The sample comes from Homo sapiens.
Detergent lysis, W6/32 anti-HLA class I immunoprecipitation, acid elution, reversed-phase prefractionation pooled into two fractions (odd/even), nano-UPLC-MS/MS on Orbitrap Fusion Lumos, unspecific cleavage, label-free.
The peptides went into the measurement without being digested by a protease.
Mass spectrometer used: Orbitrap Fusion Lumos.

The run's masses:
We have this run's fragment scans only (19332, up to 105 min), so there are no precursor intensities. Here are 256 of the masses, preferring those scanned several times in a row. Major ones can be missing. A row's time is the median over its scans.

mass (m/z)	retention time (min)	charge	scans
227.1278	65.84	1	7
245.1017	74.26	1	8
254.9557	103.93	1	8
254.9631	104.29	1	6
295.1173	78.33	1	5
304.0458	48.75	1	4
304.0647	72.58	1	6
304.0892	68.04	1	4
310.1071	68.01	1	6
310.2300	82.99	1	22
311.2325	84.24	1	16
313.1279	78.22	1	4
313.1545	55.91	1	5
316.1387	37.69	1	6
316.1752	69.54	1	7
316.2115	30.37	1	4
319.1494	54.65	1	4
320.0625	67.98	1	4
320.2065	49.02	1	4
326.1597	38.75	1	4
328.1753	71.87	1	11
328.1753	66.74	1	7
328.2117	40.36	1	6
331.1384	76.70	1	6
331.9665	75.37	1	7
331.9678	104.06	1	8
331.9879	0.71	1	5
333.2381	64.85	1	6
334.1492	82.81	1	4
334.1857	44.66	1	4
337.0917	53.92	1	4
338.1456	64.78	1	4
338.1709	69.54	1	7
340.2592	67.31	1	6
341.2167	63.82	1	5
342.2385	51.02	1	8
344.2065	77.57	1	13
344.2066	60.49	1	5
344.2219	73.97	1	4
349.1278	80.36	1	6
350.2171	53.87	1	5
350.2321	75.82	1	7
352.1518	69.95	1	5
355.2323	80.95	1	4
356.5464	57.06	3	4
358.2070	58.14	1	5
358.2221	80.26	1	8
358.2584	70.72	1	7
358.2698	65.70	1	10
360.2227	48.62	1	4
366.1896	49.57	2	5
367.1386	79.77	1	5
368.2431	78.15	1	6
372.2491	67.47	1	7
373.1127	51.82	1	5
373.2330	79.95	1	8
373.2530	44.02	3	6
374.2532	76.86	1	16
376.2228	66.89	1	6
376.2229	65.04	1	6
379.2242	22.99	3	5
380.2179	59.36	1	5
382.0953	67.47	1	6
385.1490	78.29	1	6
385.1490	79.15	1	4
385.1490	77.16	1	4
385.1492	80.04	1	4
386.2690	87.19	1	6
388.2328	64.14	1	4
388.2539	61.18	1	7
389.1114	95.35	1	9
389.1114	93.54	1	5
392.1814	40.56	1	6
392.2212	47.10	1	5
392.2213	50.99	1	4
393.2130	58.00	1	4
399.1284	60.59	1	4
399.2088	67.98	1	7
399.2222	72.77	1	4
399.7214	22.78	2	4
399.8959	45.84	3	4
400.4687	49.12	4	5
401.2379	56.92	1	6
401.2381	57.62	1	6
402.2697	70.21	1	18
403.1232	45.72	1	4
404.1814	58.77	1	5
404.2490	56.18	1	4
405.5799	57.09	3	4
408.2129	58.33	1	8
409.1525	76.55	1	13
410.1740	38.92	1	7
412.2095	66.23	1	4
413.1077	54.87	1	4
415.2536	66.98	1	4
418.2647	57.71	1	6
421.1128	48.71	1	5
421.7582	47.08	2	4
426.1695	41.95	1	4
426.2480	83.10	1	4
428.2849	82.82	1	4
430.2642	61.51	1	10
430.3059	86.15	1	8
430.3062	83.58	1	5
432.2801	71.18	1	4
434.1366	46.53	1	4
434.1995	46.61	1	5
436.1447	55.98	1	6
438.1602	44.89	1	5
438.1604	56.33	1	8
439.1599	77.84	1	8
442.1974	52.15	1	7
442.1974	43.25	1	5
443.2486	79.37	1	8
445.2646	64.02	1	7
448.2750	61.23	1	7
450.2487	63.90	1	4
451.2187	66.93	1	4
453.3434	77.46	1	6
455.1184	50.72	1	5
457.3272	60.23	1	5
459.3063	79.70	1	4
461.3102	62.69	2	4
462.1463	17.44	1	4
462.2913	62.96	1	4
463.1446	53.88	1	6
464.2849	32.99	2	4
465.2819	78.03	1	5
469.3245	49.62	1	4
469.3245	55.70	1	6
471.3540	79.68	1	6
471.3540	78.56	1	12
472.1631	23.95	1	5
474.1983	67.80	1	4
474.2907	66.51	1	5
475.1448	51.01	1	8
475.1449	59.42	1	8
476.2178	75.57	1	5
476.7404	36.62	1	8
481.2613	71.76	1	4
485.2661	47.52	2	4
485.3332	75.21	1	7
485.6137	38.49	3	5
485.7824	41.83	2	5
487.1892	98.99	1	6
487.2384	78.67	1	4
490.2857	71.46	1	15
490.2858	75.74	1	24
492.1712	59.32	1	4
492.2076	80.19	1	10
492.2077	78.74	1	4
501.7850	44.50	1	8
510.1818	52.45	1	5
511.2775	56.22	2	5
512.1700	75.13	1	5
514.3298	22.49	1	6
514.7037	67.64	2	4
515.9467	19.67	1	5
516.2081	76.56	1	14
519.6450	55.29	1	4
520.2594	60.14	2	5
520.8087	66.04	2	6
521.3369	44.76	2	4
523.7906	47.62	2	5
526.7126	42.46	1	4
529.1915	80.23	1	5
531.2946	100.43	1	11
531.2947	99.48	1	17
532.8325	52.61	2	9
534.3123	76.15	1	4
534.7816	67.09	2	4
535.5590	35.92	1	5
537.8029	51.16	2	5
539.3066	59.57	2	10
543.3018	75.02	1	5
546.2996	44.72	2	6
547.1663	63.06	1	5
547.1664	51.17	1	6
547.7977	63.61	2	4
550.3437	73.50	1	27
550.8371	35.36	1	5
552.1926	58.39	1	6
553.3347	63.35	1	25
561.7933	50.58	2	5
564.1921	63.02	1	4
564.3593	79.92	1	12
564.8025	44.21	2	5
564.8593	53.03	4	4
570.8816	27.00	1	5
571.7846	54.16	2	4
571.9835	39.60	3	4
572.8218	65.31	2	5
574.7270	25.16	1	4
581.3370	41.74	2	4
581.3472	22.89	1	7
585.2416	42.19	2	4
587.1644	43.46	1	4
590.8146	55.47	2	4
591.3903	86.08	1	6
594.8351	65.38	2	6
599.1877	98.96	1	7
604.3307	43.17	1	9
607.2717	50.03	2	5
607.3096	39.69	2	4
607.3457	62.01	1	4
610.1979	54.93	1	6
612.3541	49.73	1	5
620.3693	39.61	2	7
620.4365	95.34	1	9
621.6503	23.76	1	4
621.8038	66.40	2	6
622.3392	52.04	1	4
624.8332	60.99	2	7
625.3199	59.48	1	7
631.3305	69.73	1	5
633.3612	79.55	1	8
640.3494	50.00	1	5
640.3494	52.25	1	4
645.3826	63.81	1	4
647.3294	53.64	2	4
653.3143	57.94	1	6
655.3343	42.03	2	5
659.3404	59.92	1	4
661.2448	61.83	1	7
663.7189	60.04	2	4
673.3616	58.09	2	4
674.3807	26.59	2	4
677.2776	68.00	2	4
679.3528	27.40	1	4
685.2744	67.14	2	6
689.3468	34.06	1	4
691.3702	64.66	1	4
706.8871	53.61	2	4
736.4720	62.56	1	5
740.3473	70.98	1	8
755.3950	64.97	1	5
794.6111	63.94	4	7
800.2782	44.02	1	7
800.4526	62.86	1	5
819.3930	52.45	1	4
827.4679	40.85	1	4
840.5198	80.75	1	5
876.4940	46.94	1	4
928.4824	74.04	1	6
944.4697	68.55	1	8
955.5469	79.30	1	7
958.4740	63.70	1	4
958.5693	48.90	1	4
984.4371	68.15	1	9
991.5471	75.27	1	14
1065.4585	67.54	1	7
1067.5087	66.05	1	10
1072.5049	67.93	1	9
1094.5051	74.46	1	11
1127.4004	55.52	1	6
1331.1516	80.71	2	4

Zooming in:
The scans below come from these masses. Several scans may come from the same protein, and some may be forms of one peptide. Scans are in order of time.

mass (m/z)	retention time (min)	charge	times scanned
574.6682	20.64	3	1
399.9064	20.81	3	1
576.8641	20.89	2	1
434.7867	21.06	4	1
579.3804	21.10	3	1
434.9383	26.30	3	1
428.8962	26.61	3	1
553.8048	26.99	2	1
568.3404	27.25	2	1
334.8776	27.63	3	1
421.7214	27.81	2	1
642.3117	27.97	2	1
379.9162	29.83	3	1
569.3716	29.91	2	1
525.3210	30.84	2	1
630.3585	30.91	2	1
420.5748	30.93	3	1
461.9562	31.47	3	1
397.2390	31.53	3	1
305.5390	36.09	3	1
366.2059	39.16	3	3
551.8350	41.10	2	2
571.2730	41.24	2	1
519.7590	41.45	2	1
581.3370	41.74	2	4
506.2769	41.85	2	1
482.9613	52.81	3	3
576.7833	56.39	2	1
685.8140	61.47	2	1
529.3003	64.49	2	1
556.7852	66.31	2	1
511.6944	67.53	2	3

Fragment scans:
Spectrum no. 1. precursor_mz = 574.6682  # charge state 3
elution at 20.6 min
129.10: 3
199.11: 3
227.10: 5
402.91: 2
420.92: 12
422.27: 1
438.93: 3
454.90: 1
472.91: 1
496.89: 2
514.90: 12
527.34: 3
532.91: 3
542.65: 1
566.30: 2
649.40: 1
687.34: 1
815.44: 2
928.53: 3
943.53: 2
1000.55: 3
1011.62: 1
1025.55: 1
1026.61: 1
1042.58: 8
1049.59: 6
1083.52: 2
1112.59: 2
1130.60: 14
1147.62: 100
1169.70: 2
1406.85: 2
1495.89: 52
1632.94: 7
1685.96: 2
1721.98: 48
Putative peptide: PEPTKSAPAPKKGSKKA (prob. 90%)
Ions assigned:
129.10: 3 <?>
199.11: 3 <a2+>
227.10: 5 <b2+>
402.91: 2 <?>
420.92: 12 <?>
422.27: 1 <y8++>
438.93: 3 <?>
454.90: 1 <?>
472.91: 1 <?>
496.89: 2 <?>
514.90: 12 <?>
527.34: 3 <?>
532.91: 3 <?>
542.65: 1 <?>
566.30: 2 <?>
649.40: 1 <y13++>
687.34: 1 <?>
815.44: 2 <?>
928.53: 3 <?>
943.53: 2 <?>
1000.55: 3 <?>
1011.62: 1 <y10+>
1025.55: 1 <?>
1026.61: 1 <?>
1042.58: 8 <?>
1049.59: 6 <?>
1083.52: 2 <?>
1112.59: 2 <?>
1130.60: 14 <?>
1147.62: 100 <?>
1169.70: 2 <y12+>
1406.85: 2 <?>
1495.89: 52 <y15+>
1632.94: 7 <b16+>
1685.96: 2 <?>
1721.98: 48 <prec+>

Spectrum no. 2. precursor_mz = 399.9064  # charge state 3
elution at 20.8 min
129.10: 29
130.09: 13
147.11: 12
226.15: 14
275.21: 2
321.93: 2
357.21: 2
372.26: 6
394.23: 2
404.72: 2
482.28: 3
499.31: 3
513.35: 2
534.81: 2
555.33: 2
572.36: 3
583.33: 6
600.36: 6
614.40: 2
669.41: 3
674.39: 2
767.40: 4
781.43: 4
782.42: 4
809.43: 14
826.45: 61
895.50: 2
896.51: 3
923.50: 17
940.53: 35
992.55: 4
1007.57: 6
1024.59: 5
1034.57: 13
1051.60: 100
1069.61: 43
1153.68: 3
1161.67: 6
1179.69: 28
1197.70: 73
Putative peptide: RVSRTPEPKK (prob. 99%)
Ions assigned:
129.10: 29 <y1-H2O+>
130.09: 13 <y1-NH3+>
147.11: 12 <y1+>
226.15: 14 <int(PK)>
275.21: 2 <y2+>
321.93: 2 <?>
357.21: 2 <?>
372.26: 6 <y3+>
394.23: 2 <prec-NH3+++>
404.72: 2 <b7-H2O++>
482.28: 3 <b4-NH3+>
499.31: 3 <b4+>
513.35: 2 <?>
534.81: 2 <?>
555.33: 2 <?>
572.36: 3 <a5+>
583.33: 6 <b5-NH3+>
600.36: 6 <b5+>
614.40: 2 <?>
669.41: 3 <?>
674.39: 2 <?>
767.40: 4 <?>
781.43: 4 <?>
782.42: 4 <?>
809.43: 14 <b7-NH3+>
826.45: 61 <b7+>
895.50: 2 <?>
896.51: 3 <?>
923.50: 17 <b8+>
940.53: 35 <?>
992.55: 4 <?>
1007.57: 6 <?>
1024.59: 5 <?>
1034.57: 13 <b9-NH3+>
1051.60: 100 <b9+>
1069.61: 43 <?>
1153.68: 3 <?>
1161.67: 6 <?>
1179.69: 28 <?>
1197.70: 73 <prec+>

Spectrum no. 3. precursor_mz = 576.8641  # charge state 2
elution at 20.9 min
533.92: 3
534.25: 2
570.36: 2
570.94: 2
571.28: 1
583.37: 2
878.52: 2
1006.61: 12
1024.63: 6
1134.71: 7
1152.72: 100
Putative peptide: RLQGKPPTKK (prob. 90%)
Ions assigned:
533.92: 3 <?>
534.25: 2 <?>
570.36: 2 <y5+>
570.94: 2 <?>
571.28: 1 <?>
583.37: 2 <b5+>
878.52: 2 <b8+>
1006.61: 12 <b9+>
1024.63: 6 <?>
1134.71: 7 <?>
1152.72: 100 <prec+>

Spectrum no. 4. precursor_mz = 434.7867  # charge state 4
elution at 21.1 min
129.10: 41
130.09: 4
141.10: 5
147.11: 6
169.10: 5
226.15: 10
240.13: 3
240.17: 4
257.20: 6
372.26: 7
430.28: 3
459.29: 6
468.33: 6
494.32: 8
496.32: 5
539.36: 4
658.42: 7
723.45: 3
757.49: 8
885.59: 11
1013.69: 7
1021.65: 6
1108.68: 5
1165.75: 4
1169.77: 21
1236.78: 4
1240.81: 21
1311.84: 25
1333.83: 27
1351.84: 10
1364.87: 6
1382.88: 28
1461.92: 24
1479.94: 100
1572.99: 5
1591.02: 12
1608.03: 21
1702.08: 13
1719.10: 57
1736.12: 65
Putative peptide: KKPAAAGVKKVAKSPKK (prob. 99%)
Ions assigned:
129.10: 41 <b2++>
130.09: 4 <y1-NH3+>
141.10: 5 <int(PA-CO)>
147.11: 6 <y1+>
169.10: 5 <int(PA)>
226.15: 10 <int(KP)>
240.13: 3 <int(PAA)>
240.17: 4 <b2-NH3+>
257.20: 6 <b2+>
372.26: 7 <y3+>
430.28: 3 <prec-H2O++++>
459.29: 6 <y4+>
468.33: 6 <a5+>
494.32: 8 <?>
496.32: 5 <b5+>
539.36: 4 <?>
658.42: 7 <y6+>
723.45: 3 <b8+>
757.49: 8 <y7+>
885.59: 11 <y8+>
1013.69: 7 <y9+>
1021.65: 6 <?>
1108.68: 5 <?>
1165.75: 4 <?>
1169.77: 21 <y11+>
1236.78: 4 <?>
1240.81: 21 <y12+>
1311.84: 25 <y13+>
1333.83: 27 <?>
1351.84: 10 <?>
1364.87: 6 <b14+>
1382.88: 28 <y14+>
1461.92: 24 <b15+>
1479.94: 100 <y15+>
1572.99: 5 <b16-NH3+>
1591.02: 12 <y16-NH3+>
1608.03: 21 <y16+>
1702.08: 13 <?>
1719.10: 57 <?>
1736.12: 65 <prec+>

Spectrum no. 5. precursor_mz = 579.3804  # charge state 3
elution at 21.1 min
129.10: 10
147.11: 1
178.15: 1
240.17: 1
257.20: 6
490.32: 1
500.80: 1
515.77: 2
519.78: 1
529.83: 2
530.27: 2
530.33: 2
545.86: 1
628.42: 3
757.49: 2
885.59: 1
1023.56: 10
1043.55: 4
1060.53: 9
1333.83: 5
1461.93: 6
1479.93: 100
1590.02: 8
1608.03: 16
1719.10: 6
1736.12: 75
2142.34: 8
The same neutral mass as scan 4, in a different charge state and at about the same time. The peaks in common include that scan's b2+, b2++, b15+, y1+, y7+, y8+, y15+ and y16+.
Putative peptide: KKPAAAGVKKVAKSPKK (prob. 90%)
Ions assigned:
129.10: 10 <b2++>
147.11: 1 <y1+>
178.15: 1 <?>
240.17: 1 <b2-NH3+>
257.20: 6 <b2+>
490.32: 1 <?>
500.80: 1 <?>
515.77: 2 <?>
519.78: 1 <?>
529.83: 2 <?>
530.27: 2 <?>
530.33: 2 <?>
545.86: 1 <?>
628.42: 3 <?>
757.49: 2 <y7+>
885.59: 1 <y8+>
1023.56: 10 <?>
1043.55: 4 <?>
1060.53: 9 <?>
1333.83: 5 <?>
1461.93: 6 <b15+>
1479.93: 100 <y15+>
1590.02: 8 <b16+>
1608.03: 16 <y16+>
1719.10: 6 <?>
1736.12: 75 <prec+>
2142.34: 8 <?>

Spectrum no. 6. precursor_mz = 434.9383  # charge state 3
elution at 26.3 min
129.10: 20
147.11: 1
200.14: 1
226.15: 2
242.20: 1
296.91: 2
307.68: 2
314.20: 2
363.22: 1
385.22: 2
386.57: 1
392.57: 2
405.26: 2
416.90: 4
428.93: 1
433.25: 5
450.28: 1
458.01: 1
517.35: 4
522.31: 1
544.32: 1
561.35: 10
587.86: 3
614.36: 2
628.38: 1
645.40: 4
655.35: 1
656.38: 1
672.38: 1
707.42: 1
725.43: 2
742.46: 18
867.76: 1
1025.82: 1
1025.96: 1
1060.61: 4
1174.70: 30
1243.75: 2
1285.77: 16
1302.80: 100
Putative peptide: RIYKPQTRLK (prob. 99%)
Ions assigned:
129.10: 20 <y1-H2O+>
147.11: 1 <y1+>
200.14: 1 <y3-NH3++>
226.15: 2 <?>
242.20: 1 <a2+>
296.91: 2 <?>
307.68: 2 <?>
314.20: 2 <?>
363.22: 1 <y6-NH3++>
385.22: 2 <b6-NH3++>
386.57: 1 <?>
392.57: 2 <?>
405.26: 2 <a3+>
416.90: 4 <?>
428.93: 1 <prec-H2O+++>
433.25: 5 <b3+>
450.28: 1 <?>
458.01: 1 <?>
517.35: 4 <y4+>
522.31: 1 <b8++>
544.32: 1 <b4-NH3+>
561.35: 10 <b4+>
587.86: 3 <?>
614.36: 2 <?>
628.38: 1 <y5-NH3+>
645.40: 4 <y5+>
655.35: 1 <?>
656.38: 1 <?>
672.38: 1 <?>
707.42: 1 <?>
725.43: 2 <y6-NH3+>
742.46: 18 <y6+>
867.76: 1 <?>
1025.82: 1 <?>
1025.96: 1 <?>
1060.61: 4 <?>
1174.70: 30 <?>
1243.75: 2 <?>
1285.77: 16 <?>
1302.80: 100 <prec+>

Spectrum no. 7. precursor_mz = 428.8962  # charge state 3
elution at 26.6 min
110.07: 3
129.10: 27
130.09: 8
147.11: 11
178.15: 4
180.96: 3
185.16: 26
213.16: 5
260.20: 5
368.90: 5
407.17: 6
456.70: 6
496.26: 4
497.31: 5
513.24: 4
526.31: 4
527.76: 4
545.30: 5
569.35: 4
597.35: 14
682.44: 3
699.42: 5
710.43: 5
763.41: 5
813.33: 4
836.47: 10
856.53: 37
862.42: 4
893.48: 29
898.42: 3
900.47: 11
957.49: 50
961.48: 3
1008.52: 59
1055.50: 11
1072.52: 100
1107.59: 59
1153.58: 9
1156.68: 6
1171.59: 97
Putative peptide: IVDGHERAM(+15.99)LK (prob. 99%)
Ions assigned:
110.07: 3 <immonium H>
129.10: 27 <y1-H2O+>
130.09: 8 <y1-NH3+>
147.11: 11 <y1+>
178.15: 4 <?>
180.96: 3 <?>
185.16: 26 <a2+>
213.16: 5 <b2+>
260.20: 5 <y2+>
368.90: 5 <?>
407.17: 6 <?>
456.70: 6 <?>
496.26: 4 <?>
497.31: 5 <?>
513.24: 4 <b9++>
526.31: 4 <?>
527.76: 4 <y9-H2O++>
545.30: 5 <?>
569.35: 4 <?>
597.35: 14 <?>
682.44: 3 <?>
699.42: 5 <y6-CH4SO+>
710.43: 5 <?>
763.41: 5 <y6+>
813.33: 4 <?>
836.47: 10 <y7-CH4SO+>
856.53: 37 <?>
862.42: 4 <?>
893.48: 29 <?>
898.42: 3 <?>
900.47: 11 <y7+>
957.49: 50 <y8+>
961.48: 3 <b9-CH4SO+>
1008.52: 59 <y9-CH4SO+>
1055.50: 11 <y9-NH3+>
1072.52: 100 <y9+>
1107.59: 59 <y10-CH4SO+>
1153.58: 9 <y10-H2O+>
1156.68: 6 <?>
1171.59: 97 <y10+>

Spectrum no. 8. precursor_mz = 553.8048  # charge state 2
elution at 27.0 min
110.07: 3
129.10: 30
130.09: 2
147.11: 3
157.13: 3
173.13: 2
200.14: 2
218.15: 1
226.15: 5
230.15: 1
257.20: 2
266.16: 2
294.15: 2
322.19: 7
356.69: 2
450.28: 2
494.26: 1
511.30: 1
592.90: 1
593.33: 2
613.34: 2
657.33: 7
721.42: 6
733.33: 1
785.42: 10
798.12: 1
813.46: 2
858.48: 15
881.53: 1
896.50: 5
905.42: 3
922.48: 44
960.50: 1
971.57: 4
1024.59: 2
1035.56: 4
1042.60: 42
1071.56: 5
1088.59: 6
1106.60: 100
Putative peptide: ALHKYSLM(+15.99)K (prob. 99%)
Ions assigned:
110.07: 3 <immonium H>
129.10: 30 <y1-H2O+>
130.09: 2 <y1-NH3+>
147.11: 3 <y1+>
157.13: 3 <a2+>
173.13: 2 <?>
200.14: 2 <?>
218.15: 1 <?>
226.15: 5 <?>
230.15: 1 <y2-CH4SO+>
257.20: 2 <?>
266.16: 2 <?>
294.15: 2 <y2+>
322.19: 7 <b3+>
356.69: 2 <?>
450.28: 2 <b4+>
494.26: 1 <y4+>
511.30: 1 <?>
592.90: 1 <?>
593.33: 2 <y5-CH4SO+>
613.34: 2 <b5+>
657.33: 7 <y5+>
721.42: 6 <y6-CH4SO+>
733.33: 1 <?>
785.42: 10 <y6+>
798.12: 1 <?>
813.46: 2 <b7+>
858.48: 15 <y7-CH4SO+>
881.53: 1 <?>
896.50: 5 <b8-CH4SO+>
905.42: 3 <?>
922.48: 44 <y7+>
960.50: 1 <b8+>
971.57: 4 <y8-CH4SO+>
1024.59: 2 <?>
1035.56: 4 <y8+>
1042.60: 42 <?>
1071.56: 5 <?>
1088.59: 6 <?>
1106.60: 100 <prec+>

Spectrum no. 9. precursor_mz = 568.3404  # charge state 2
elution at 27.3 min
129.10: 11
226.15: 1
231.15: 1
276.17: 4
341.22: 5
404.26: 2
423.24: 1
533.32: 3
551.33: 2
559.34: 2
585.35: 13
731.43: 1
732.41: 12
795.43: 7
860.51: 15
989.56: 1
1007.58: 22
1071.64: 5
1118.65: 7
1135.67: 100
Putative peptide: KFKFPGRQK (prob. 99%)
Ions assigned:
129.10: 11 <y1-H2O+>
226.15: 1 <?>
231.15: 1 <?>
276.17: 4 <b2+>
341.22: 5 <?>
404.26: 2 <b3+>
423.24: 1 <int(FKF)>
533.32: 3 <b4-H2O+>
551.33: 2 <b4+>
559.34: 2 <prec-H2O++>
585.35: 13 <y5+>
731.43: 1 <?>
732.41: 12 <y6+>
795.43: 7 <?>
860.51: 15 <y7+>
989.56: 1 <b8+>
1007.58: 22 <y8+>
1071.64: 5 <?>
1118.65: 7 <?>
1135.67: 100 <prec+>

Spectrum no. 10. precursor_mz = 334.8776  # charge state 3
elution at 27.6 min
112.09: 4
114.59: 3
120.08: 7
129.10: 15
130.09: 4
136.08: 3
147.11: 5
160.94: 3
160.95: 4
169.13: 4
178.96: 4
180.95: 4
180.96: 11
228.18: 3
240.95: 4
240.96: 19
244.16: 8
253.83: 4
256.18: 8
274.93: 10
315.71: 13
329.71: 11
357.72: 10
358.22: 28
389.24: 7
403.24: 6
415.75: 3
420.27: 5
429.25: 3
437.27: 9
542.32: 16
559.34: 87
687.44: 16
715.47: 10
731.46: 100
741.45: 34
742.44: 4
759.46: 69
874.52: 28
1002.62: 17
Putative peptide: RVFRVTPK (prob. 99%)
Ions assigned:
112.09: 4 <immonium R-NH3>
114.59: 3 <?>
120.08: 7 <b2-NH3++>
129.10: 15 <y1-H2O+>
130.09: 4 <y1-NH3+>
136.08: 3 <?>
147.11: 5 <y1+>
160.94: 3 <?>
160.95: 4 <?>
169.13: 4 <?>
178.96: 4 <?>
180.95: 4 <?>
180.96: 11 <?>
228.18: 3 <a2+>
240.95: 4 <?>
240.96: 19 <?>
244.16: 8 <y2+>
253.83: 4 <?>
256.18: 8 <b2+>
274.93: 10 <?>
315.71: 13 <?>
329.71: 11 <b5++>
357.72: 10 <?>
358.22: 28 <?>
389.24: 7 <?>
403.24: 6 <b3+>
415.75: 3 <?>
420.27: 5 <?>
429.25: 3 <?>
437.27: 9 <?>
542.32: 16 <b4-NH3+>
559.34: 87 <b4+>
687.44: 16 <?>
715.47: 10 <?>
731.46: 100 <a6+>
741.45: 34 <b6-H2O+>
742.44: 4 <b6-NH3+>
759.46: 69 <b6+>
874.52: 28 <?>
1002.62: 17 <prec+>

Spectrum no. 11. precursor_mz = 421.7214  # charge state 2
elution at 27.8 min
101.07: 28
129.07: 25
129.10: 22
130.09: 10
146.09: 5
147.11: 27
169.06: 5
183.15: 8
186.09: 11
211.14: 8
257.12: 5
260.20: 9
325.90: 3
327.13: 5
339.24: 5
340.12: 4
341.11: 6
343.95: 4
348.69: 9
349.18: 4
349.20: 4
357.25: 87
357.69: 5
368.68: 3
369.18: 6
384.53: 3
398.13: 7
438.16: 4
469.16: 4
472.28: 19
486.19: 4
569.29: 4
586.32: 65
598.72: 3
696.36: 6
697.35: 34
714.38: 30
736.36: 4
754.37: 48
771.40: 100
Putative peptide: AGQNDPLK (prob. 99%)
Ions assigned:
101.07: 28 <a2+>
129.07: 25 <b2+>
129.10: 22 <y1-H2O+>
130.09: 10 <y1-NH3+>
146.09: 5 <?>
147.11: 27 <y1+>
169.06: 5 <?>
183.15: 8 <int(PL-CO)>
186.09: 11 <int(GQ)>
211.14: 8 <int(PL)>
257.12: 5 <b3+>
260.20: 9 <y2+>
325.90: 3 <?>
327.13: 5 <int(NDP)>
339.24: 5 <y3-H2O+>
340.12: 4 <?>
341.11: 6 <?>
343.95: 4 <?>
348.69: 9 <y6-H2O++>
349.18: 4 <y6-NH3++>
349.20: 4 <?>
357.25: 87 <y3+>
357.69: 5 <y6++>
368.68: 3 <?>
369.18: 6 <?>
384.53: 3 <?>
398.13: 7 <?>
438.16: 4 <?>
469.16: 4 <b5-NH3+>
472.28: 19 <y4+>
486.19: 4 <b5+>
569.29: 4 <y5-NH3+>
586.32: 65 <y5+>
598.72: 3 <?>
696.36: 6 <y6-H2O+>
697.35: 34 <y6-NH3+>
714.38: 30 <y6+>
736.36: 4 <?>
754.37: 48 <y7-NH3+>
771.40: 100 <y7+>

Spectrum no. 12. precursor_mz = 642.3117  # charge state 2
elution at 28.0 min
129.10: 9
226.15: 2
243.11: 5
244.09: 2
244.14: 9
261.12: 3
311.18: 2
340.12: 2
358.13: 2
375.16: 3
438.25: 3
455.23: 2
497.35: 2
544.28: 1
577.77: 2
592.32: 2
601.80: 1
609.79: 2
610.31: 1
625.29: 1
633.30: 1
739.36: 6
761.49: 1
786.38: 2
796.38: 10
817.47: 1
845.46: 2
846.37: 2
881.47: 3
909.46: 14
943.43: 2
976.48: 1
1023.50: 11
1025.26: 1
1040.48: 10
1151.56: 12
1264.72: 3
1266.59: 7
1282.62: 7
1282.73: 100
Putative peptide: RSPPPGM(+15.99)GLNQN (prob. 99%)
Ions assigned:
129.10: 9 <?>
226.15: 2 <?>
243.11: 5 <y2-H2O+>
244.09: 2 <y2-NH3+>
244.14: 9 <b2+>
261.12: 3 <y2+>
311.18: 2 <?>
340.12: 2 <?>
358.13: 2 <y3-NH3+>
375.16: 3 <y3+>
438.25: 3 <b4+>
455.23: 2 <b9++>
497.35: 2 <?>
544.28: 1 <?>
577.77: 2 <?>
592.32: 2 <b6+>
601.80: 1 <?>
609.79: 2 <?>
610.31: 1 <prec-CH4SO++>
625.29: 1 <?>
633.30: 1 <prec-H2O++>
739.36: 6 <b7+>
761.49: 1 <?>
786.38: 2 <?>
796.38: 10 <b8+>
817.47: 1 <?>
845.46: 2 <b9-CH4SO+>
846.37: 2 <y8+>
881.47: 3 <a9+>
909.46: 14 <b9+>
943.43: 2 <y9+>
976.48: 1 <y10-CH4SO+>
1023.50: 11 <b10+>
1025.26: 1 <?>
1040.48: 10 <y10+>
1151.56: 12 <b11+>
1264.72: 3 <?>
1266.59: 7 <?>
1282.62: 7 <?>
1282.73: 100 <?>

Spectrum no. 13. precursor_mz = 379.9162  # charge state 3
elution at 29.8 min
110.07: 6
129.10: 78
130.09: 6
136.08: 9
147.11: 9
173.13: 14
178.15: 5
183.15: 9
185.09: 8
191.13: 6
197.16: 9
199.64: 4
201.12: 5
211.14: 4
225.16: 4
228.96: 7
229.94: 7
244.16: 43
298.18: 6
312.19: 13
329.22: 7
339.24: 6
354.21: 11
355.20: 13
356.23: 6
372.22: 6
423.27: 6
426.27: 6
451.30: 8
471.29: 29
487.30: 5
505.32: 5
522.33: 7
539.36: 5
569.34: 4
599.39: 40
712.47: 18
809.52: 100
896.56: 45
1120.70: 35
Putative peptide: KLSPLKVQPK (prob. 99%)
Ions assigned:
110.07: 6 <?>
129.10: 78 <y1-H2O+>
130.09: 6 <y1-NH3+>
136.08: 9 <?>
147.11: 9 <y1+>
173.13: 14 <int(LS-CO)>
178.15: 5 <?>
183.15: 9 <int(PL-CO)>
185.09: 8 <int(SP)>
191.13: 6 <?>
197.16: 9 <?>
199.64: 4 <?>
201.12: 5 <int(LS)>
211.14: 4 <int(PL)>
225.16: 4 <b2-NH3+>
228.96: 7 <?>
229.94: 7 <?>
244.16: 43 <y2+>
298.18: 6 <int(LSP)>
312.19: 13 <b3-NH3+>
329.22: 7 <b3+>
339.24: 6 <int(PLK)>
354.21: 11 <y3-H2O+>
355.20: 13 <y3-NH3+>
356.23: 6 <int(KVQ)>
372.22: 6 <y3+>
423.27: 6 <?>
426.27: 6 <b4+>
451.30: 8 <?>
471.29: 29 <y4+>
487.30: 5 <?>
505.32: 5 <y9++>
522.33: 7 <b5-NH3+>
539.36: 5 <b5+>
569.34: 4 <?>
599.39: 40 <y5+>
712.47: 18 <y6+>
809.52: 100 <y7+>
896.56: 45 <y8+>
1120.70: 35 <?>

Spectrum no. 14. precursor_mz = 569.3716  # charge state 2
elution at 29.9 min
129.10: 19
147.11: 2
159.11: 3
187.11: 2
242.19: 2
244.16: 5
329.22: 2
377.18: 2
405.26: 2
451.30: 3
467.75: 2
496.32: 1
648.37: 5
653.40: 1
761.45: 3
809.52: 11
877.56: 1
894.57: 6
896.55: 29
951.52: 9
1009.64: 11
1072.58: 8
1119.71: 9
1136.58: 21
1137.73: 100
Same neutral mass as scan 13, in a different charge state and at about the same time. The peaks in common include that scan's b3+, y1+, y2+, y7+ and y8+.
Putative peptide: KLSPLKVQPK (prob. 99%)
Ions assigned:
129.10: 19 <y1-H2O+>
147.11: 2 <y1+>
159.11: 3 <?>
187.11: 2 <?>
242.19: 2 <b2+>
244.16: 5 <y2+>
329.22: 2 <b3+>
377.18: 2 <?>
405.26: 2 <y7++>
451.30: 3 <?>
467.75: 2 <?>
496.32: 1 <b9++>
648.37: 5 <?>
653.40: 1 <?>
761.45: 3 <?>
809.52: 11 <y7+>
877.56: 1 <b8-NH3+>
894.57: 6 <b8+>
896.55: 29 <y8+>
951.52: 9 <?>
1009.64: 11 <y9+>
1072.58: 8 <?>
1119.71: 9 <?>
1136.58: 21 <?>
1137.73: 100 <prec+>

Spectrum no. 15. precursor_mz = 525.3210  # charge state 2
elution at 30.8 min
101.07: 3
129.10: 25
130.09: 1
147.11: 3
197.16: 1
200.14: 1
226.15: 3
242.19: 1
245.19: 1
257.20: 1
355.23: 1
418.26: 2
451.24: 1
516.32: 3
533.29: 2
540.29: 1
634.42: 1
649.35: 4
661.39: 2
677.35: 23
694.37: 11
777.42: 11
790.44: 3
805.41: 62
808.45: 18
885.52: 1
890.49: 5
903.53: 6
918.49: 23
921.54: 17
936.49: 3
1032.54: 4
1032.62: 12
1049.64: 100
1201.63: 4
Putative peptide: KIFKLGSEK (prob. 98%)
Ions assigned:
101.07: 3 <?>
129.10: 25 <y1-H2O+>
130.09: 1 <y1-NH3+>
147.11: 3 <y1+>
197.16: 1 <?>
200.14: 1 <?>
226.15: 3 <?>
242.19: 1 <b2+>
245.19: 1 <?>
257.20: 1 <?>
355.23: 1 <?>
418.26: 2 <?>
451.24: 1 <?>
516.32: 3 <?>
533.29: 2 <y5+>
540.29: 1 <?>
634.42: 1 <?>
649.35: 4 <?>
661.39: 2 <y6+>
677.35: 23 <?>
694.37: 11 <?>
777.42: 11 <?>
790.44: 3 <y7-H2O+>
805.41: 62 <?>
808.45: 18 <y7+>
885.52: 1 <b8-H2O+>
890.49: 5 <?>
903.53: 6 <b8+>
918.49: 23 <?>
921.54: 17 <y8+>
936.49: 3 <?>
1032.54: 4 <?>
1032.62: 12 <?>
1049.64: 100 <?>
1201.63: 4 <?>

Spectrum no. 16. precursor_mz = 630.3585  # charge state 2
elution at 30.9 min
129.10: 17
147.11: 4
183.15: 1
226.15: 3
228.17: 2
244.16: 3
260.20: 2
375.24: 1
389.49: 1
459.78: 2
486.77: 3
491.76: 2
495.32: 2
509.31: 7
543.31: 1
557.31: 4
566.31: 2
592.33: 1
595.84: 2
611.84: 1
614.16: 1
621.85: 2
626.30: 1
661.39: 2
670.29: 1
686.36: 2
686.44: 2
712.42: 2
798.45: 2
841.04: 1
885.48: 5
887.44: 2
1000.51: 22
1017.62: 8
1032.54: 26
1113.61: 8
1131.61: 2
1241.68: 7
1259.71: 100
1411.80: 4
Putative peptide: KVFSHSSNLIK (prob. 99%)
Ions assigned:
129.10: 17 <y1-H2O+>
147.11: 4 <y1+>
183.15: 1 <?>
226.15: 3 <?>
228.17: 2 <b2+>
244.16: 3 <?>
260.20: 2 <y2+>
375.24: 1 <b3+>
389.49: 1 <?>
459.78: 2 <?>
486.77: 3 <?>
491.76: 2 <b9-H2O++>
495.32: 2 <?>
509.31: 7 <?>
543.31: 1 <?>
557.31: 4 <b10++>
566.31: 2 <y10++>
592.33: 1 <?>
595.84: 2 <?>
611.84: 1 <?>
614.16: 1 <?>
621.85: 2 <prec-NH3++>
626.30: 1 <?>
661.39: 2 <y6+>
670.29: 1 <?>
686.36: 2 <b6+>
686.44: 2 <?>
712.42: 2 <?>
798.45: 2 <y7+>
841.04: 1 <?>
885.48: 5 <y8+>
887.44: 2 <b8+>
1000.51: 22 <b9+>
1017.62: 8 <?>
1032.54: 26 <y9+>
1113.61: 8 <b10+>
1131.61: 2 <y10+>
1241.68: 7 <?>
1259.71: 100 <prec+>
1411.80: 4 <?>

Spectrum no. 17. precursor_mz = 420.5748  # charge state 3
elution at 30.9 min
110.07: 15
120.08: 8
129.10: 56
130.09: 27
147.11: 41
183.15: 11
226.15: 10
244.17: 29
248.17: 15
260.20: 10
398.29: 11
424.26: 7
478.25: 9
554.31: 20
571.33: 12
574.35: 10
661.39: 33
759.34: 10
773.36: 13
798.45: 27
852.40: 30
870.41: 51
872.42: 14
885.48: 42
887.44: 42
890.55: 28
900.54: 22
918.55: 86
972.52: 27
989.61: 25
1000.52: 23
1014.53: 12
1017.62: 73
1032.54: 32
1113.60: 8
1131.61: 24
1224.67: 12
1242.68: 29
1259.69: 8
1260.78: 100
The same neutral mass as scan 16, in a different charge state and at about the same time. Shared peaks include that scan's b10+, y1+, y2+, y6+, y7+, y8+, y9+ and y10+.
Putative peptide: KVFSHSSNLIK (prob. 99%)
Ions assigned:
110.07: 15 <immonium H>
120.08: 8 <immonium F>
129.10: 56 <y1-H2O+>
130.09: 27 <y1-NH3+>
147.11: 41 <y1+>
183.15: 11 <?>
226.15: 10 <?>
244.17: 29 <y4++>
248.17: 15 <?>
260.20: 10 <y2+>
398.29: 11 <?>
424.26: 7 <?>
478.25: 9 <?>
554.31: 20 <?>
571.33: 12 <?>
574.35: 10 <y5+>
661.39: 33 <y6+>
759.34: 10 <?>
773.36: 13 <?>
798.45: 27 <y7+>
852.40: 30 <?>
870.41: 51 <b8-NH3+>
872.42: 14 <?>
885.48: 42 <y8+>
887.44: 42 <b8+>
890.55: 28 <?>
900.54: 22 <?>
918.55: 86 <?>
972.52: 27 <a9+>
989.61: 25 <?>
1000.52: 23 <b9+>
1014.53: 12 <y9-H2O+>
1017.62: 73 <?>
1032.54: 32 <y9+>
1113.60: 8 <b10+>
1131.61: 24 <y10+>
1224.67: 12 <?>
1242.68: 29 <?>
1259.69: 8 <?>
1260.78: 100 <?>

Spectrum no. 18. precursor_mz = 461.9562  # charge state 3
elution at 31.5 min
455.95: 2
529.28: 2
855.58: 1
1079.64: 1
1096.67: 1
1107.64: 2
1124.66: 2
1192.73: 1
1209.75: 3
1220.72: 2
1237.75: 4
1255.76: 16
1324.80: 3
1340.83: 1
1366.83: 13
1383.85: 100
Putative peptide: RTRDLVRAGVLK (prob. 90%)
Ions assigned:
455.95: 2 <prec-H2O+++>
529.28: 2 <b4+>
855.58: 1 <y8+>
1079.64: 1 <?>
1096.67: 1 <a10+>
1107.64: 2 <b10-NH3+>
1124.66: 2 <b10+>
1192.73: 1 <?>
1209.75: 3 <y11-H2O+>
1220.72: 2 <b11-NH3+>
1237.75: 4 <b11+>
1255.76: 16 <?>
1324.80: 3 <?>
1340.83: 1 <?>
1366.83: 13 <?>
1383.85: 100 <prec+>

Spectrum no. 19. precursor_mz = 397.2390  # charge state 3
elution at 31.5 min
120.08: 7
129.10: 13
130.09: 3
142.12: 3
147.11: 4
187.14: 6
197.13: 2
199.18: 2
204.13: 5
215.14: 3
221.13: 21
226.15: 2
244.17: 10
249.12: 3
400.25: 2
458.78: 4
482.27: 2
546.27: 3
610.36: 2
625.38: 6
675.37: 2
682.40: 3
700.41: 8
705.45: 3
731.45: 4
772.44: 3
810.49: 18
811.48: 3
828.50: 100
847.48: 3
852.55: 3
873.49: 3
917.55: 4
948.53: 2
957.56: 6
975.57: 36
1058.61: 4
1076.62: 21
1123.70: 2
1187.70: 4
Putative peptide: ITFPVRSGKGK (prob. 99%)
Ions assigned:
120.08: 7 <immonium F>
129.10: 13 <y1-H2O+>
130.09: 3 <y1-NH3+>
142.12: 3 <?>
147.11: 4 <y1+>
187.14: 6 <a2+>
197.13: 2 <b2-H2O+>
199.18: 2 <?>
204.13: 5 <y2+>
215.14: 3 <b2+>
221.13: 21 <int(TF-CO)>
226.15: 2 <?>
244.17: 10 <?>
249.12: 3 <int(TF)>
400.25: 2 <?>
458.78: 4 <?>
482.27: 2 <?>
546.27: 3 <?>
610.36: 2 <?>
625.38: 6 <int(PVRSGK)>
675.37: 2 <?>
682.40: 3 <?>
700.41: 8 <?>
705.45: 3 <?>
731.45: 4 <y7+>
772.44: 3 <?>
810.49: 18 <y8-H2O+>
811.48: 3 <y8-NH3+>
828.50: 100 <y8+>
847.48: 3 <?>
852.55: 3 <?>
873.49: 3 <?>
917.55: 4 <?>
948.53: 2 <?>
957.56: 6 <y9-H2O+>
975.57: 36 <y9+>
1058.61: 4 <y10-H2O+>
1076.62: 21 <y10+>
1123.70: 2 <?>
1187.70: 4 <?>

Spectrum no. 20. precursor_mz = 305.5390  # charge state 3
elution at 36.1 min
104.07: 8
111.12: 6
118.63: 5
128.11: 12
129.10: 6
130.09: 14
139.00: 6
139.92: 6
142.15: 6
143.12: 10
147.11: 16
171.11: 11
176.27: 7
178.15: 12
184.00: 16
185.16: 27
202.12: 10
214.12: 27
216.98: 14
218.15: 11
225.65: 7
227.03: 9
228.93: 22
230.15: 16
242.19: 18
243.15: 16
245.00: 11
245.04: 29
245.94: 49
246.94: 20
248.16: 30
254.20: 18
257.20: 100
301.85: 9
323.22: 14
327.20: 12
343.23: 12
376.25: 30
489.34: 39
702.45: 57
Putative peptide: VLGGVLKTK (prob. 99%)
Ions assigned:
104.07: 8 <?>
111.12: 6 <?>
118.63: 5 <?>
128.11: 12 <?>
129.10: 6 <?>
130.09: 14 <y1-NH3+>
139.00: 6 <?>
139.92: 6 <?>
142.15: 6 <?>
143.12: 10 <?>
147.11: 16 <y1+>
171.11: 11 <?>
176.27: 7 <?>
178.15: 12 <?>
184.00: 16 <?>
185.16: 27 <a2+>
202.12: 10 <?>
214.12: 27 <int(GGV)>
216.98: 14 <?>
218.15: 11 <?>
225.65: 7 <?>
227.03: 9 <?>
228.93: 22 <?>
230.15: 16 <y2-H2O+>
242.19: 18 <a3+>
243.15: 16 <?>
245.00: 11 <?>
245.04: 29 <?>
245.94: 49 <?>
246.94: 20 <?>
248.16: 30 <y2+>
254.20: 18 <?>
257.20: 100 <?>
301.85: 9 <?>
323.22: 14 <y6++>
327.20: 12 <b4+>
343.23: 12 <int(LKT)>
376.25: 30 <y3+>
489.34: 39 <y4+>
702.45: 57 <y7+>

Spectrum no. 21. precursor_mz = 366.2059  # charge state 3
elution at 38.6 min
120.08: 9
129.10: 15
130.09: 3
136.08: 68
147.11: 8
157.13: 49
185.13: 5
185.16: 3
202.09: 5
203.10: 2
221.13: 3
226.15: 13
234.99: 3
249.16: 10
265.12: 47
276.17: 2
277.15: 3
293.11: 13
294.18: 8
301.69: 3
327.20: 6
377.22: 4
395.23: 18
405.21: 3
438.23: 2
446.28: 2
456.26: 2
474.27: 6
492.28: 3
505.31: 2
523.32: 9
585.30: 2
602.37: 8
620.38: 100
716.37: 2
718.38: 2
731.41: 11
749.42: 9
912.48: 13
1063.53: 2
Putative peptide: AIYEPKTFK (prob. 99%)
Ions assigned:
120.08: 9 <immonium F>
129.10: 15 <y1-H2O+>
130.09: 3 <y1-NH3+>
136.08: 68 <immonium Y>
147.11: 8 <y1+>
157.13: 49 <a2+>
185.13: 5 <b2+>
185.16: 3 <?>
202.09: 5 <?>
203.10: 2 <?>
221.13: 3 <?>
226.15: 13 <int(PK)>
234.99: 3 <?>
249.16: 10 <?>
265.12: 47 <int(YE-CO)>
276.17: 2 <y2-H2O+>
277.15: 3 <y2-NH3+>
293.11: 13 <int(YE)>
294.18: 8 <y2+>
301.69: 3 <y5-H2O++>
327.20: 6 <int(PKT)>
377.22: 4 <y3-H2O+>
395.23: 18 <y3+>
405.21: 3 <?>
438.23: 2 <?>
446.28: 2 <?>
456.26: 2 <?>
474.27: 6 <int(PKTF)>
492.28: 3 <?>
505.31: 2 <y4-H2O+>
523.32: 9 <y4+>
585.30: 2 <?>
602.37: 8 <y5-H2O+>
620.38: 100 <y5+>
716.37: 2 <?>
718.38: 2 <?>
731.41: 11 <y6-H2O+>
749.42: 9 <y6+>
912.48: 13 <y7+>
1063.53: 2 <?>

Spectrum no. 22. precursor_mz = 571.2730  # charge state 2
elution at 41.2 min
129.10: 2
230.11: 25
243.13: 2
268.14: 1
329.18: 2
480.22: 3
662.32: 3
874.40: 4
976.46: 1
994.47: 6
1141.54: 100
Putative peptide: (-17.03)-QRPDNPREF (prob. 90%)
Ions assigned:
129.10: 2 <?>
230.11: 25 <?>
243.13: 2 <?>
268.14: 1 <b2+>
329.18: 2 <?>
480.22: 3 <b4+>
662.32: 3 <y5+>
874.40: 4 <y7+>
976.46: 1 <b8+>
994.47: 6 <?>
1141.54: 100 <prec+>

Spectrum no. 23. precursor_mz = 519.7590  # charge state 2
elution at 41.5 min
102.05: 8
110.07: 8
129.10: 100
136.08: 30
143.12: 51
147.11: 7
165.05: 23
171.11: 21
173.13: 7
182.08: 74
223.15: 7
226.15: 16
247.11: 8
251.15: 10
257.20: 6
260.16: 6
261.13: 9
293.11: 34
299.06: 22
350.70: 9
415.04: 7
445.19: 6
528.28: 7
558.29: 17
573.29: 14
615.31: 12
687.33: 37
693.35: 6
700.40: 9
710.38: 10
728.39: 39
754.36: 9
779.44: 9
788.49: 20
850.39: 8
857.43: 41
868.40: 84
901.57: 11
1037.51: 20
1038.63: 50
Putative peptide: AVNKDSLEY (prob. 99%)
Ions assigned:
102.05: 8 <immonium E>
110.07: 8 <?>
129.10: 100 <?>
136.08: 30 <immonium Y>
143.12: 51 <a2+>
147.11: 7 <?>
165.05: 23 <?>
171.11: 21 <b2+>
173.13: 7 <?>
182.08: 74 <y1+>
223.15: 7 <?>
226.15: 16 <?>
247.11: 8 <?>
251.15: 10 <?>
257.20: 6 <?>
260.16: 6 <?>
261.13: 9 <?>
293.11: 34 <y2-H2O+>
299.06: 22 <?>
350.70: 9 <?>
415.04: 7 <?>
445.19: 6 <int(DSLE)>
528.28: 7 <b5+>
558.29: 17 <?>
573.29: 14 <?>
615.31: 12 <b6+>
687.33: 37 <?>
693.35: 6 <?>
700.40: 9 <a7+>
710.38: 10 <b7-H2O+>
728.39: 39 <b7+>
754.36: 9 <y6+>
779.44: 9 <?>
788.49: 20 <?>
850.39: 8 <y7-H2O+>
857.43: 41 <b8+>
868.40: 84 <y7+>
901.57: 11 <?>
1037.51: 20 <?>
1038.63: 50 <?>

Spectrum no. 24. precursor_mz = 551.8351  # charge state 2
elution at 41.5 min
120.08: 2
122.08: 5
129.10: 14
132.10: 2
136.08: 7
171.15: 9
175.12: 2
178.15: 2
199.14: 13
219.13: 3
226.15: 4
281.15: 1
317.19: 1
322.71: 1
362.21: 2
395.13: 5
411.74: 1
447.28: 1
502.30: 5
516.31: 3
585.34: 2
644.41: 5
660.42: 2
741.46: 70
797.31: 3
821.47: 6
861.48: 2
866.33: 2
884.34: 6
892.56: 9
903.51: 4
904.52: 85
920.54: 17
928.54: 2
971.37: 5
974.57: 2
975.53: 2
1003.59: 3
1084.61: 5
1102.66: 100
Putative peptide: VVYPKVIER (prob. 99%)
Ions assigned:
120.08: 2 <?>
122.08: 5 <?>
129.10: 14 <?>
132.10: 2 <?>
136.08: 7 <immonium Y>
171.15: 9 <a2+>
175.12: 2 <y1+>
178.15: 2 <?>
199.14: 13 <b2+>
219.13: 3 <?>
226.15: 4 <int(PK)>
281.15: 1 <?>
317.19: 1 <?>
322.71: 1 <y5++>
362.21: 2 <b3+>
395.13: 5 <?>
411.74: 1 <?>
447.28: 1 <?>
502.30: 5 <y8++>
516.31: 3 <y4+>
585.34: 2 <?>
644.41: 5 <y5+>
660.42: 2 <?>
741.46: 70 <y6+>
797.31: 3 <?>
821.47: 6 <?>
861.48: 2 <?>
866.33: 2 <?>
884.34: 6 <?>
892.56: 9 <?>
903.51: 4 <?>
904.52: 85 <y7+>
920.54: 17 <?>
928.54: 2 <b8+>
971.37: 5 <?>
974.57: 2 <?>
975.53: 2 <?>
1003.59: 3 <y8+>
1084.61: 5 <?>
1102.66: 100 <prec+>

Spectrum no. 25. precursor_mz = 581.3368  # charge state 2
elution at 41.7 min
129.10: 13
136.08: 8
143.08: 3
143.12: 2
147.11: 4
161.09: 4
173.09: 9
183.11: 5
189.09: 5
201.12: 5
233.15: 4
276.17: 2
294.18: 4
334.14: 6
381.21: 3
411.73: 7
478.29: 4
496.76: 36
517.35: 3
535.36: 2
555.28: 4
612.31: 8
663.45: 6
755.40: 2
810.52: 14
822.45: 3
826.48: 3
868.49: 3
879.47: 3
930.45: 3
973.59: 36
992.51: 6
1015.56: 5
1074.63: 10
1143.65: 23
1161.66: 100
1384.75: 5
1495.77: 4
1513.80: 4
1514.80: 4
Putative peptide: STYFKKLFK (prob. 99%)
Ions assigned:
129.10: 13 <y1-H2O+>
136.08: 8 <immonium Y>
143.08: 3 <?>
143.12: 2 <?>
147.11: 4 <y1+>
161.09: 4 <a2+>
173.09: 9 <?>
183.11: 5 <?>
189.09: 5 <b2+>
201.12: 5 <?>
233.15: 4 <?>
276.17: 2 <y2-H2O+>
294.18: 4 <y2+>
334.14: 6 <b3-H2O+>
381.21: 3 <?>
411.73: 7 <?>
478.29: 4 <?>
496.76: 36 <?>
517.35: 3 <y4-H2O+>
535.36: 2 <y4+>
555.28: 4 <?>
612.31: 8 <?>
663.45: 6 <y5+>
755.40: 2 <b6+>
810.52: 14 <y6+>
822.45: 3 <?>
826.48: 3 <?>
868.49: 3 <b7+>
879.47: 3 <?>
930.45: 3 <?>
973.59: 36 <y7+>
992.51: 6 <?>
1015.56: 5 <b8+>
1074.63: 10 <y8+>
1143.65: 23 <?>
1161.66: 100 <prec+>
1384.75: 5 <?>
1495.77: 4 <?>
1513.80: 4 <?>
1514.80: 4 <?>

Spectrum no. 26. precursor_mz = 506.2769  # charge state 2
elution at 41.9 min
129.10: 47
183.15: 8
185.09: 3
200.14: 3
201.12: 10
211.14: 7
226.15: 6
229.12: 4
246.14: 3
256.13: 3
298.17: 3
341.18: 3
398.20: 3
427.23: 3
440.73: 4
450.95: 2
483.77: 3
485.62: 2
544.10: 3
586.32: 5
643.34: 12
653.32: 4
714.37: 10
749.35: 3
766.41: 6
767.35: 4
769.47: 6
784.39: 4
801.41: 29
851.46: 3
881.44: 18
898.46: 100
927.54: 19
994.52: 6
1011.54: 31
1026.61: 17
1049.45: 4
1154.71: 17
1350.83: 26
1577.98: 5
Putative peptide: LPSAGPDKNL (prob. 99%)
Ions assigned:
129.10: 47 <?>
183.15: 8 <a2+>
185.09: 3 <int(PS)>
200.14: 3 <?>
201.12: 10 <?>
211.14: 7 <b2+>
226.15: 6 <?>
229.12: 4 <y2-NH3+>
246.14: 3 <y2+>
256.13: 3 <int(PSA)>
298.17: 3 <b3+>
341.18: 3 <int(PDK)>
398.20: 3 <int(GPDK)>
427.23: 3 <?>
440.73: 4 <b9++>
450.95: 2 <?>
483.77: 3 <?>
485.62: 2 <?>
544.10: 3 <?>
586.32: 5 <y5+>
643.34: 12 <y6+>
653.32: 4 <?>
714.37: 10 <y7+>
749.35: 3 <?>
766.41: 6 <b8+>
767.35: 4 <?>
769.47: 6 <?>
784.39: 4 <y8-NH3+>
801.41: 29 <y8+>
851.46: 3 <?>
881.44: 18 <y9-NH3+>
898.46: 100 <y9+>
927.54: 19 <?>
994.52: 6 <?>
1011.54: 31 <prec+>
1026.61: 17 <?>
1049.45: 4 <?>
1154.71: 17 <?>
1350.83: 26 <?>
1577.98: 5 <?>

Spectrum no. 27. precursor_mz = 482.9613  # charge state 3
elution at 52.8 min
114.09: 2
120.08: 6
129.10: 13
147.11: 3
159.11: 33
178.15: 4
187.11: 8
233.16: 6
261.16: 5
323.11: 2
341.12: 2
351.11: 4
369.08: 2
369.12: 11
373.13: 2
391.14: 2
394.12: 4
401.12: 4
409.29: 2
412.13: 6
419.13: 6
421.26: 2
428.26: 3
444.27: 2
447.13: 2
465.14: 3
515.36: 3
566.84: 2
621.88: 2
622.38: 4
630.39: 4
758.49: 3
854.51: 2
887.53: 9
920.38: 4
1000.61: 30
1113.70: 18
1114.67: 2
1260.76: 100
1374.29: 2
Putative peptide: SVFLLEKDRLVK (prob. 99%)
Ions assigned:
114.09: 2 <?>
120.08: 6 <immonium F>
129.10: 13 <y1-H2O+>
147.11: 3 <y1+>
159.11: 33 <a2+>
178.15: 4 <?>
187.11: 8 <b2+>
233.16: 6 <int(FL-CO)>
261.16: 5 <int(FL)>
323.11: 2 <?>
341.12: 2 <?>
351.11: 4 <?>
369.08: 2 <?>
369.12: 11 <?>
373.13: 2 <?>
391.14: 2 <?>
394.12: 4 <?>
401.12: 4 <?>
409.29: 2 <?>
412.13: 6 <?>
419.13: 6 <?>
421.26: 2 <?>
428.26: 3 <?>
444.27: 2 <y7++>
447.13: 2 <?>
465.14: 3 <?>
515.36: 3 <y4+>
566.84: 2 <?>
621.88: 2 <y10-H2O++>
622.38: 4 <y10-NH3++>
630.39: 4 <y5+>
758.49: 3 <y6+>
854.51: 2 <?>
887.53: 9 <y7+>
920.38: 4 <?>
1000.61: 30 <y8+>
1113.70: 18 <y9+>
1114.67: 2 <?>
1260.76: 100 <y10+>
1374.29: 2 <?>

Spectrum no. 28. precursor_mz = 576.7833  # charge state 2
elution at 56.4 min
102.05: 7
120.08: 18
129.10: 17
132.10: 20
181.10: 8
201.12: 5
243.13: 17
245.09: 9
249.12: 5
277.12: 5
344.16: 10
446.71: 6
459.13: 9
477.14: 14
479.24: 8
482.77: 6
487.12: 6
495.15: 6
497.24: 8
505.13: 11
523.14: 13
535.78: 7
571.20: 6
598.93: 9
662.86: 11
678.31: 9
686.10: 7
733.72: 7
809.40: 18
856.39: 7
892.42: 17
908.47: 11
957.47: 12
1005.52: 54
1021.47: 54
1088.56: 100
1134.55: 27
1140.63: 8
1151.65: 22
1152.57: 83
Putative peptide: M(+15.99)PVTKGDFEL (prob. 95%)
Ions assigned:
102.05: 7 <immonium E>
120.08: 18 <immonium F>
129.10: 17 <?>
132.10: 20 <y1+>
181.10: 8 <b2-CH4SO+>
201.12: 5 <?>
243.13: 17 <y2-H2O+>
245.09: 9 <b2+>
249.12: 5 <?>
277.12: 5 <?>
344.16: 10 <b3+>
446.71: 6 <b8++>
459.13: 9 <?>
477.14: 14 <?>
479.24: 8 <?>
482.77: 6 <?>
487.12: 6 <?>
495.15: 6 <?>
497.24: 8 <?>
505.13: 11 <?>
523.14: 13 <?>
535.78: 7 <?>
571.20: 6 <?>
598.93: 9 <?>
662.86: 11 <?>
678.31: 9 <?>
686.10: 7 <?>
733.72: 7 <?>
809.40: 18 <y7+>
856.39: 7 <?>
892.42: 17 <b8+>
908.47: 11 <y8+>
957.47: 12 <b9-CH4SO+>
1005.52: 54 <y9+>
1021.47: 54 <b9+>
1088.56: 100 <?>
1134.55: 27 <?>
1140.63: 8 <?>
1151.65: 22 <?>
1152.57: 83 <prec+>

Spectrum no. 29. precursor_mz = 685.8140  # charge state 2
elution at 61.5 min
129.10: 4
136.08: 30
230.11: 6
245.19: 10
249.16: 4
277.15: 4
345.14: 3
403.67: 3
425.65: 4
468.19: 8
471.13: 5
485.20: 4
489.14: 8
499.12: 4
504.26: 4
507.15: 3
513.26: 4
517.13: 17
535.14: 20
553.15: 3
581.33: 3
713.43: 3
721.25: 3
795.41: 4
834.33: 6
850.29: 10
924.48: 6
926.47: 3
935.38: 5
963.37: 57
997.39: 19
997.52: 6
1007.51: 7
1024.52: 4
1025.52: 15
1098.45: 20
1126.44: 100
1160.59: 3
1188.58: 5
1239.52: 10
Putative peptide: unidentified

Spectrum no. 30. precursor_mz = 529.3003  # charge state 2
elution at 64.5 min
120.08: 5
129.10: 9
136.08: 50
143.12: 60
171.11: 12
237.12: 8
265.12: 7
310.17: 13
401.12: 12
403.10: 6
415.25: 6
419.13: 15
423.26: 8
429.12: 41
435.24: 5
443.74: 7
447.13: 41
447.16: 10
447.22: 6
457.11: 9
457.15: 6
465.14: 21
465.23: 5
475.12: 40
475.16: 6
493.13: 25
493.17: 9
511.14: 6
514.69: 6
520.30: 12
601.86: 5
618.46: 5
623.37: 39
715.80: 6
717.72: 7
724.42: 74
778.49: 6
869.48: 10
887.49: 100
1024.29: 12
Putative peptide: GLYTSLIYK (prob. 99%)
Ions assigned:
120.08: 5 <?>
129.10: 9 <y1-H2O+>
136.08: 50 <immonium Y>
143.12: 60 <a2+>
171.11: 12 <b2+>
237.12: 8 <int(YT-CO)>
265.12: 7 <int(YT)>
310.17: 13 <y2+>
401.12: 12 <?>
403.10: 6 <?>
415.25: 6 <int(TSLI)>
419.13: 15 <?>
423.26: 8 <y3+>
429.12: 41 <?>
435.24: 5 <y7-H2O++>
443.74: 7 <?>
447.13: 41 <?>
447.16: 10 <?>
447.22: 6 <?>
457.11: 9 <?>
457.15: 6 <?>
465.14: 21 <?>
465.23: 5 <int(LYTS)>
475.12: 40 <?>
475.16: 6 <?>
493.13: 25 <?>
493.17: 9 <?>
511.14: 6 <?>
514.69: 6 <?>
520.30: 12 <prec-H2O++>
601.86: 5 <?>
618.46: 5 <?>
623.37: 39 <y5+>
715.80: 6 <?>
717.72: 7 <?>
724.42: 74 <y6+>
778.49: 6 <?>
869.48: 10 <y7-H2O+>
887.49: 100 <y7+>
1024.29: 12 <?>

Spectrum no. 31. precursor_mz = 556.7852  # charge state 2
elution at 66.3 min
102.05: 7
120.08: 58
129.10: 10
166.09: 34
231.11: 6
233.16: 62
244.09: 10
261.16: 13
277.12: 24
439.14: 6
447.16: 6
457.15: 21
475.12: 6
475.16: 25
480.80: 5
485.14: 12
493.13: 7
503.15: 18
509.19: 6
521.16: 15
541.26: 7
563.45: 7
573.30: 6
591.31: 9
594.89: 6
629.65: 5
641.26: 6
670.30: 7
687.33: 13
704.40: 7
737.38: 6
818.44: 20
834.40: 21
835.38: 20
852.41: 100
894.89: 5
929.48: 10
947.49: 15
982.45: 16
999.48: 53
Putative peptide: LFDKSINEF (prob. 99%)
Ions assigned:
102.05: 7 <immonium E>
120.08: 58 <immonium F>
129.10: 10 <?>
166.09: 34 <y1+>
231.11: 6 <?>
233.16: 62 <a2+>
244.09: 10 <int(NE)>
261.16: 13 <b2+>
277.12: 24 <y2-H2O+>
439.14: 6 <?>
447.16: 6 <?>
457.15: 21 <?>
475.12: 6 <?>
475.16: 25 <?>
480.80: 5 <?>
485.14: 12 <?>
493.13: 7 <?>
503.15: 18 <?>
509.19: 6 <?>
521.16: 15 <?>
541.26: 7 <?>
563.45: 7 <?>
573.30: 6 <b5-H2O+>
591.31: 9 <b5+>
594.89: 6 <?>
629.65: 5 <?>
641.26: 6 <?>
670.30: 7 <?>
687.33: 13 <?>
704.40: 7 <b6+>
737.38: 6 <y6+>
818.44: 20 <b7+>
834.40: 21 <y7-H2O+>
835.38: 20 <y7-NH3+>
852.41: 100 <y7+>
894.89: 5 <?>
929.48: 10 <b8-H2O+>
947.49: 15 <b8+>
982.45: 16 <y8-NH3+>
999.48: 53 <y8+>

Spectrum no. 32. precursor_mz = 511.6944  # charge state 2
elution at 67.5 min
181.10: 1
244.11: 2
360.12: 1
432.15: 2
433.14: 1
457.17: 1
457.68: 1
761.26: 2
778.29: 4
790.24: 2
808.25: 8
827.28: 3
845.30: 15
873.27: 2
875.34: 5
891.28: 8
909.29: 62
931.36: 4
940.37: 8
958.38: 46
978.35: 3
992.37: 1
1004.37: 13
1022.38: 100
Putative peptide: no peptide assigned

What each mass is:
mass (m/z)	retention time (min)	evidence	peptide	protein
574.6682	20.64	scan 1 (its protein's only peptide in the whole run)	PEPTKSAPAPKKGSKKA	H2BC5 (rests on one peptide)
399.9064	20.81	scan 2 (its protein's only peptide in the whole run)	RVSRTPEPKK	SRRM1 (rests on one peptide)
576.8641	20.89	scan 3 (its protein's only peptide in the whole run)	RLQGKPPTKK	MBTD1 (or a close relative) (rests on one peptide)
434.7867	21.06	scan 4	KKPAAAGVKKVAKSPKK	H1-5
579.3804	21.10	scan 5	KKPAAAGVKKVAKSPKK	H1-5
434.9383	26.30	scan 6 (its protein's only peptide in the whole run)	RIYKPQTRLK	DFFB (rests on one peptide)
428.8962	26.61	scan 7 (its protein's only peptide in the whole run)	IVDGHERAM(+15.99)LK	KAT5 (rests on one peptide)
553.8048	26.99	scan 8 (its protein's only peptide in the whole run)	ALHKYSLM(+15.99)K	SNX8 (rests on one peptide)
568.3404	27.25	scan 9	KFKFPGRQK	RPL10L (or a close relative)
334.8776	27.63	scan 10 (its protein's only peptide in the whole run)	RVFRVTPK	POP7 (rests on one peptide)
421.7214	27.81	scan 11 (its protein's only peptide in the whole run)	AGQNDPLK	MAP4 (rests on one peptide)
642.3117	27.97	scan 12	RSPPPGM(+15.99)GLNQN	SFPQ
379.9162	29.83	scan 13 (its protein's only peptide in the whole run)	KLSPLKVQPK	IREB2 (rests on one peptide)
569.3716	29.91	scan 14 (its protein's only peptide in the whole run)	KLSPLKVQPK	IREB2 (rests on one peptide)
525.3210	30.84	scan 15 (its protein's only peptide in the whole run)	KIFKLGSEK	SLK (rests on one peptide)
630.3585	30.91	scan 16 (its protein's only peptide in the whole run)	KVFSHSSNLIK	ZKSCAN4 (rests on one peptide)
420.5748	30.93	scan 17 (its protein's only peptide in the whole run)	KVFSHSSNLIK	ZKSCAN4 (rests on one peptide)
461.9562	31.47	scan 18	RTRDLVRAGVLK	MRPS23
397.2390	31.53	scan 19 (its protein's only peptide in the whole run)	ITFPVRSGKGK	AQR (rests on one peptide)
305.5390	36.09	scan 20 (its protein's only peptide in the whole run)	VLGGVLKTK	RNF169 (rests on one peptide)
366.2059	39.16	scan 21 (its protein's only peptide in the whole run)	AIYEPKTFK	MRPL20 (rests on one peptide)
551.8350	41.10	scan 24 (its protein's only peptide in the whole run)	VVYPKVIER	ADSL (rests on one peptide)
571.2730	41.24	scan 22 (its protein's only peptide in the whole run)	(-17.03)-QRPDNPREF	DBN1 (rests on one peptide)
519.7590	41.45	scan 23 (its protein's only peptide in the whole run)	AVNKDSLEY	CEBPE (rests on one peptide)
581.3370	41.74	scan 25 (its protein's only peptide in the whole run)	STYFKKLFK	ZBTB14 (rests on one peptide)
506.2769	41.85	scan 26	LPSAGPDKNL	ENSA
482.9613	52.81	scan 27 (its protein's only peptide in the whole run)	SVFLLEKDRLVK	THOC3 (rests on one peptide)
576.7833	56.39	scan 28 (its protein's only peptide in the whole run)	M(+15.99)PVTKGDFEL	KATNAL1 (rests on one peptide)
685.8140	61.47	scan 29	unknown	-
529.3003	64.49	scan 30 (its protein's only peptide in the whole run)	GLYTSLIYK	PLEKHH2 (rests on one peptide)
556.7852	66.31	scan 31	LFDKSINEF	SPC25
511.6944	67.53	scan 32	unknown	-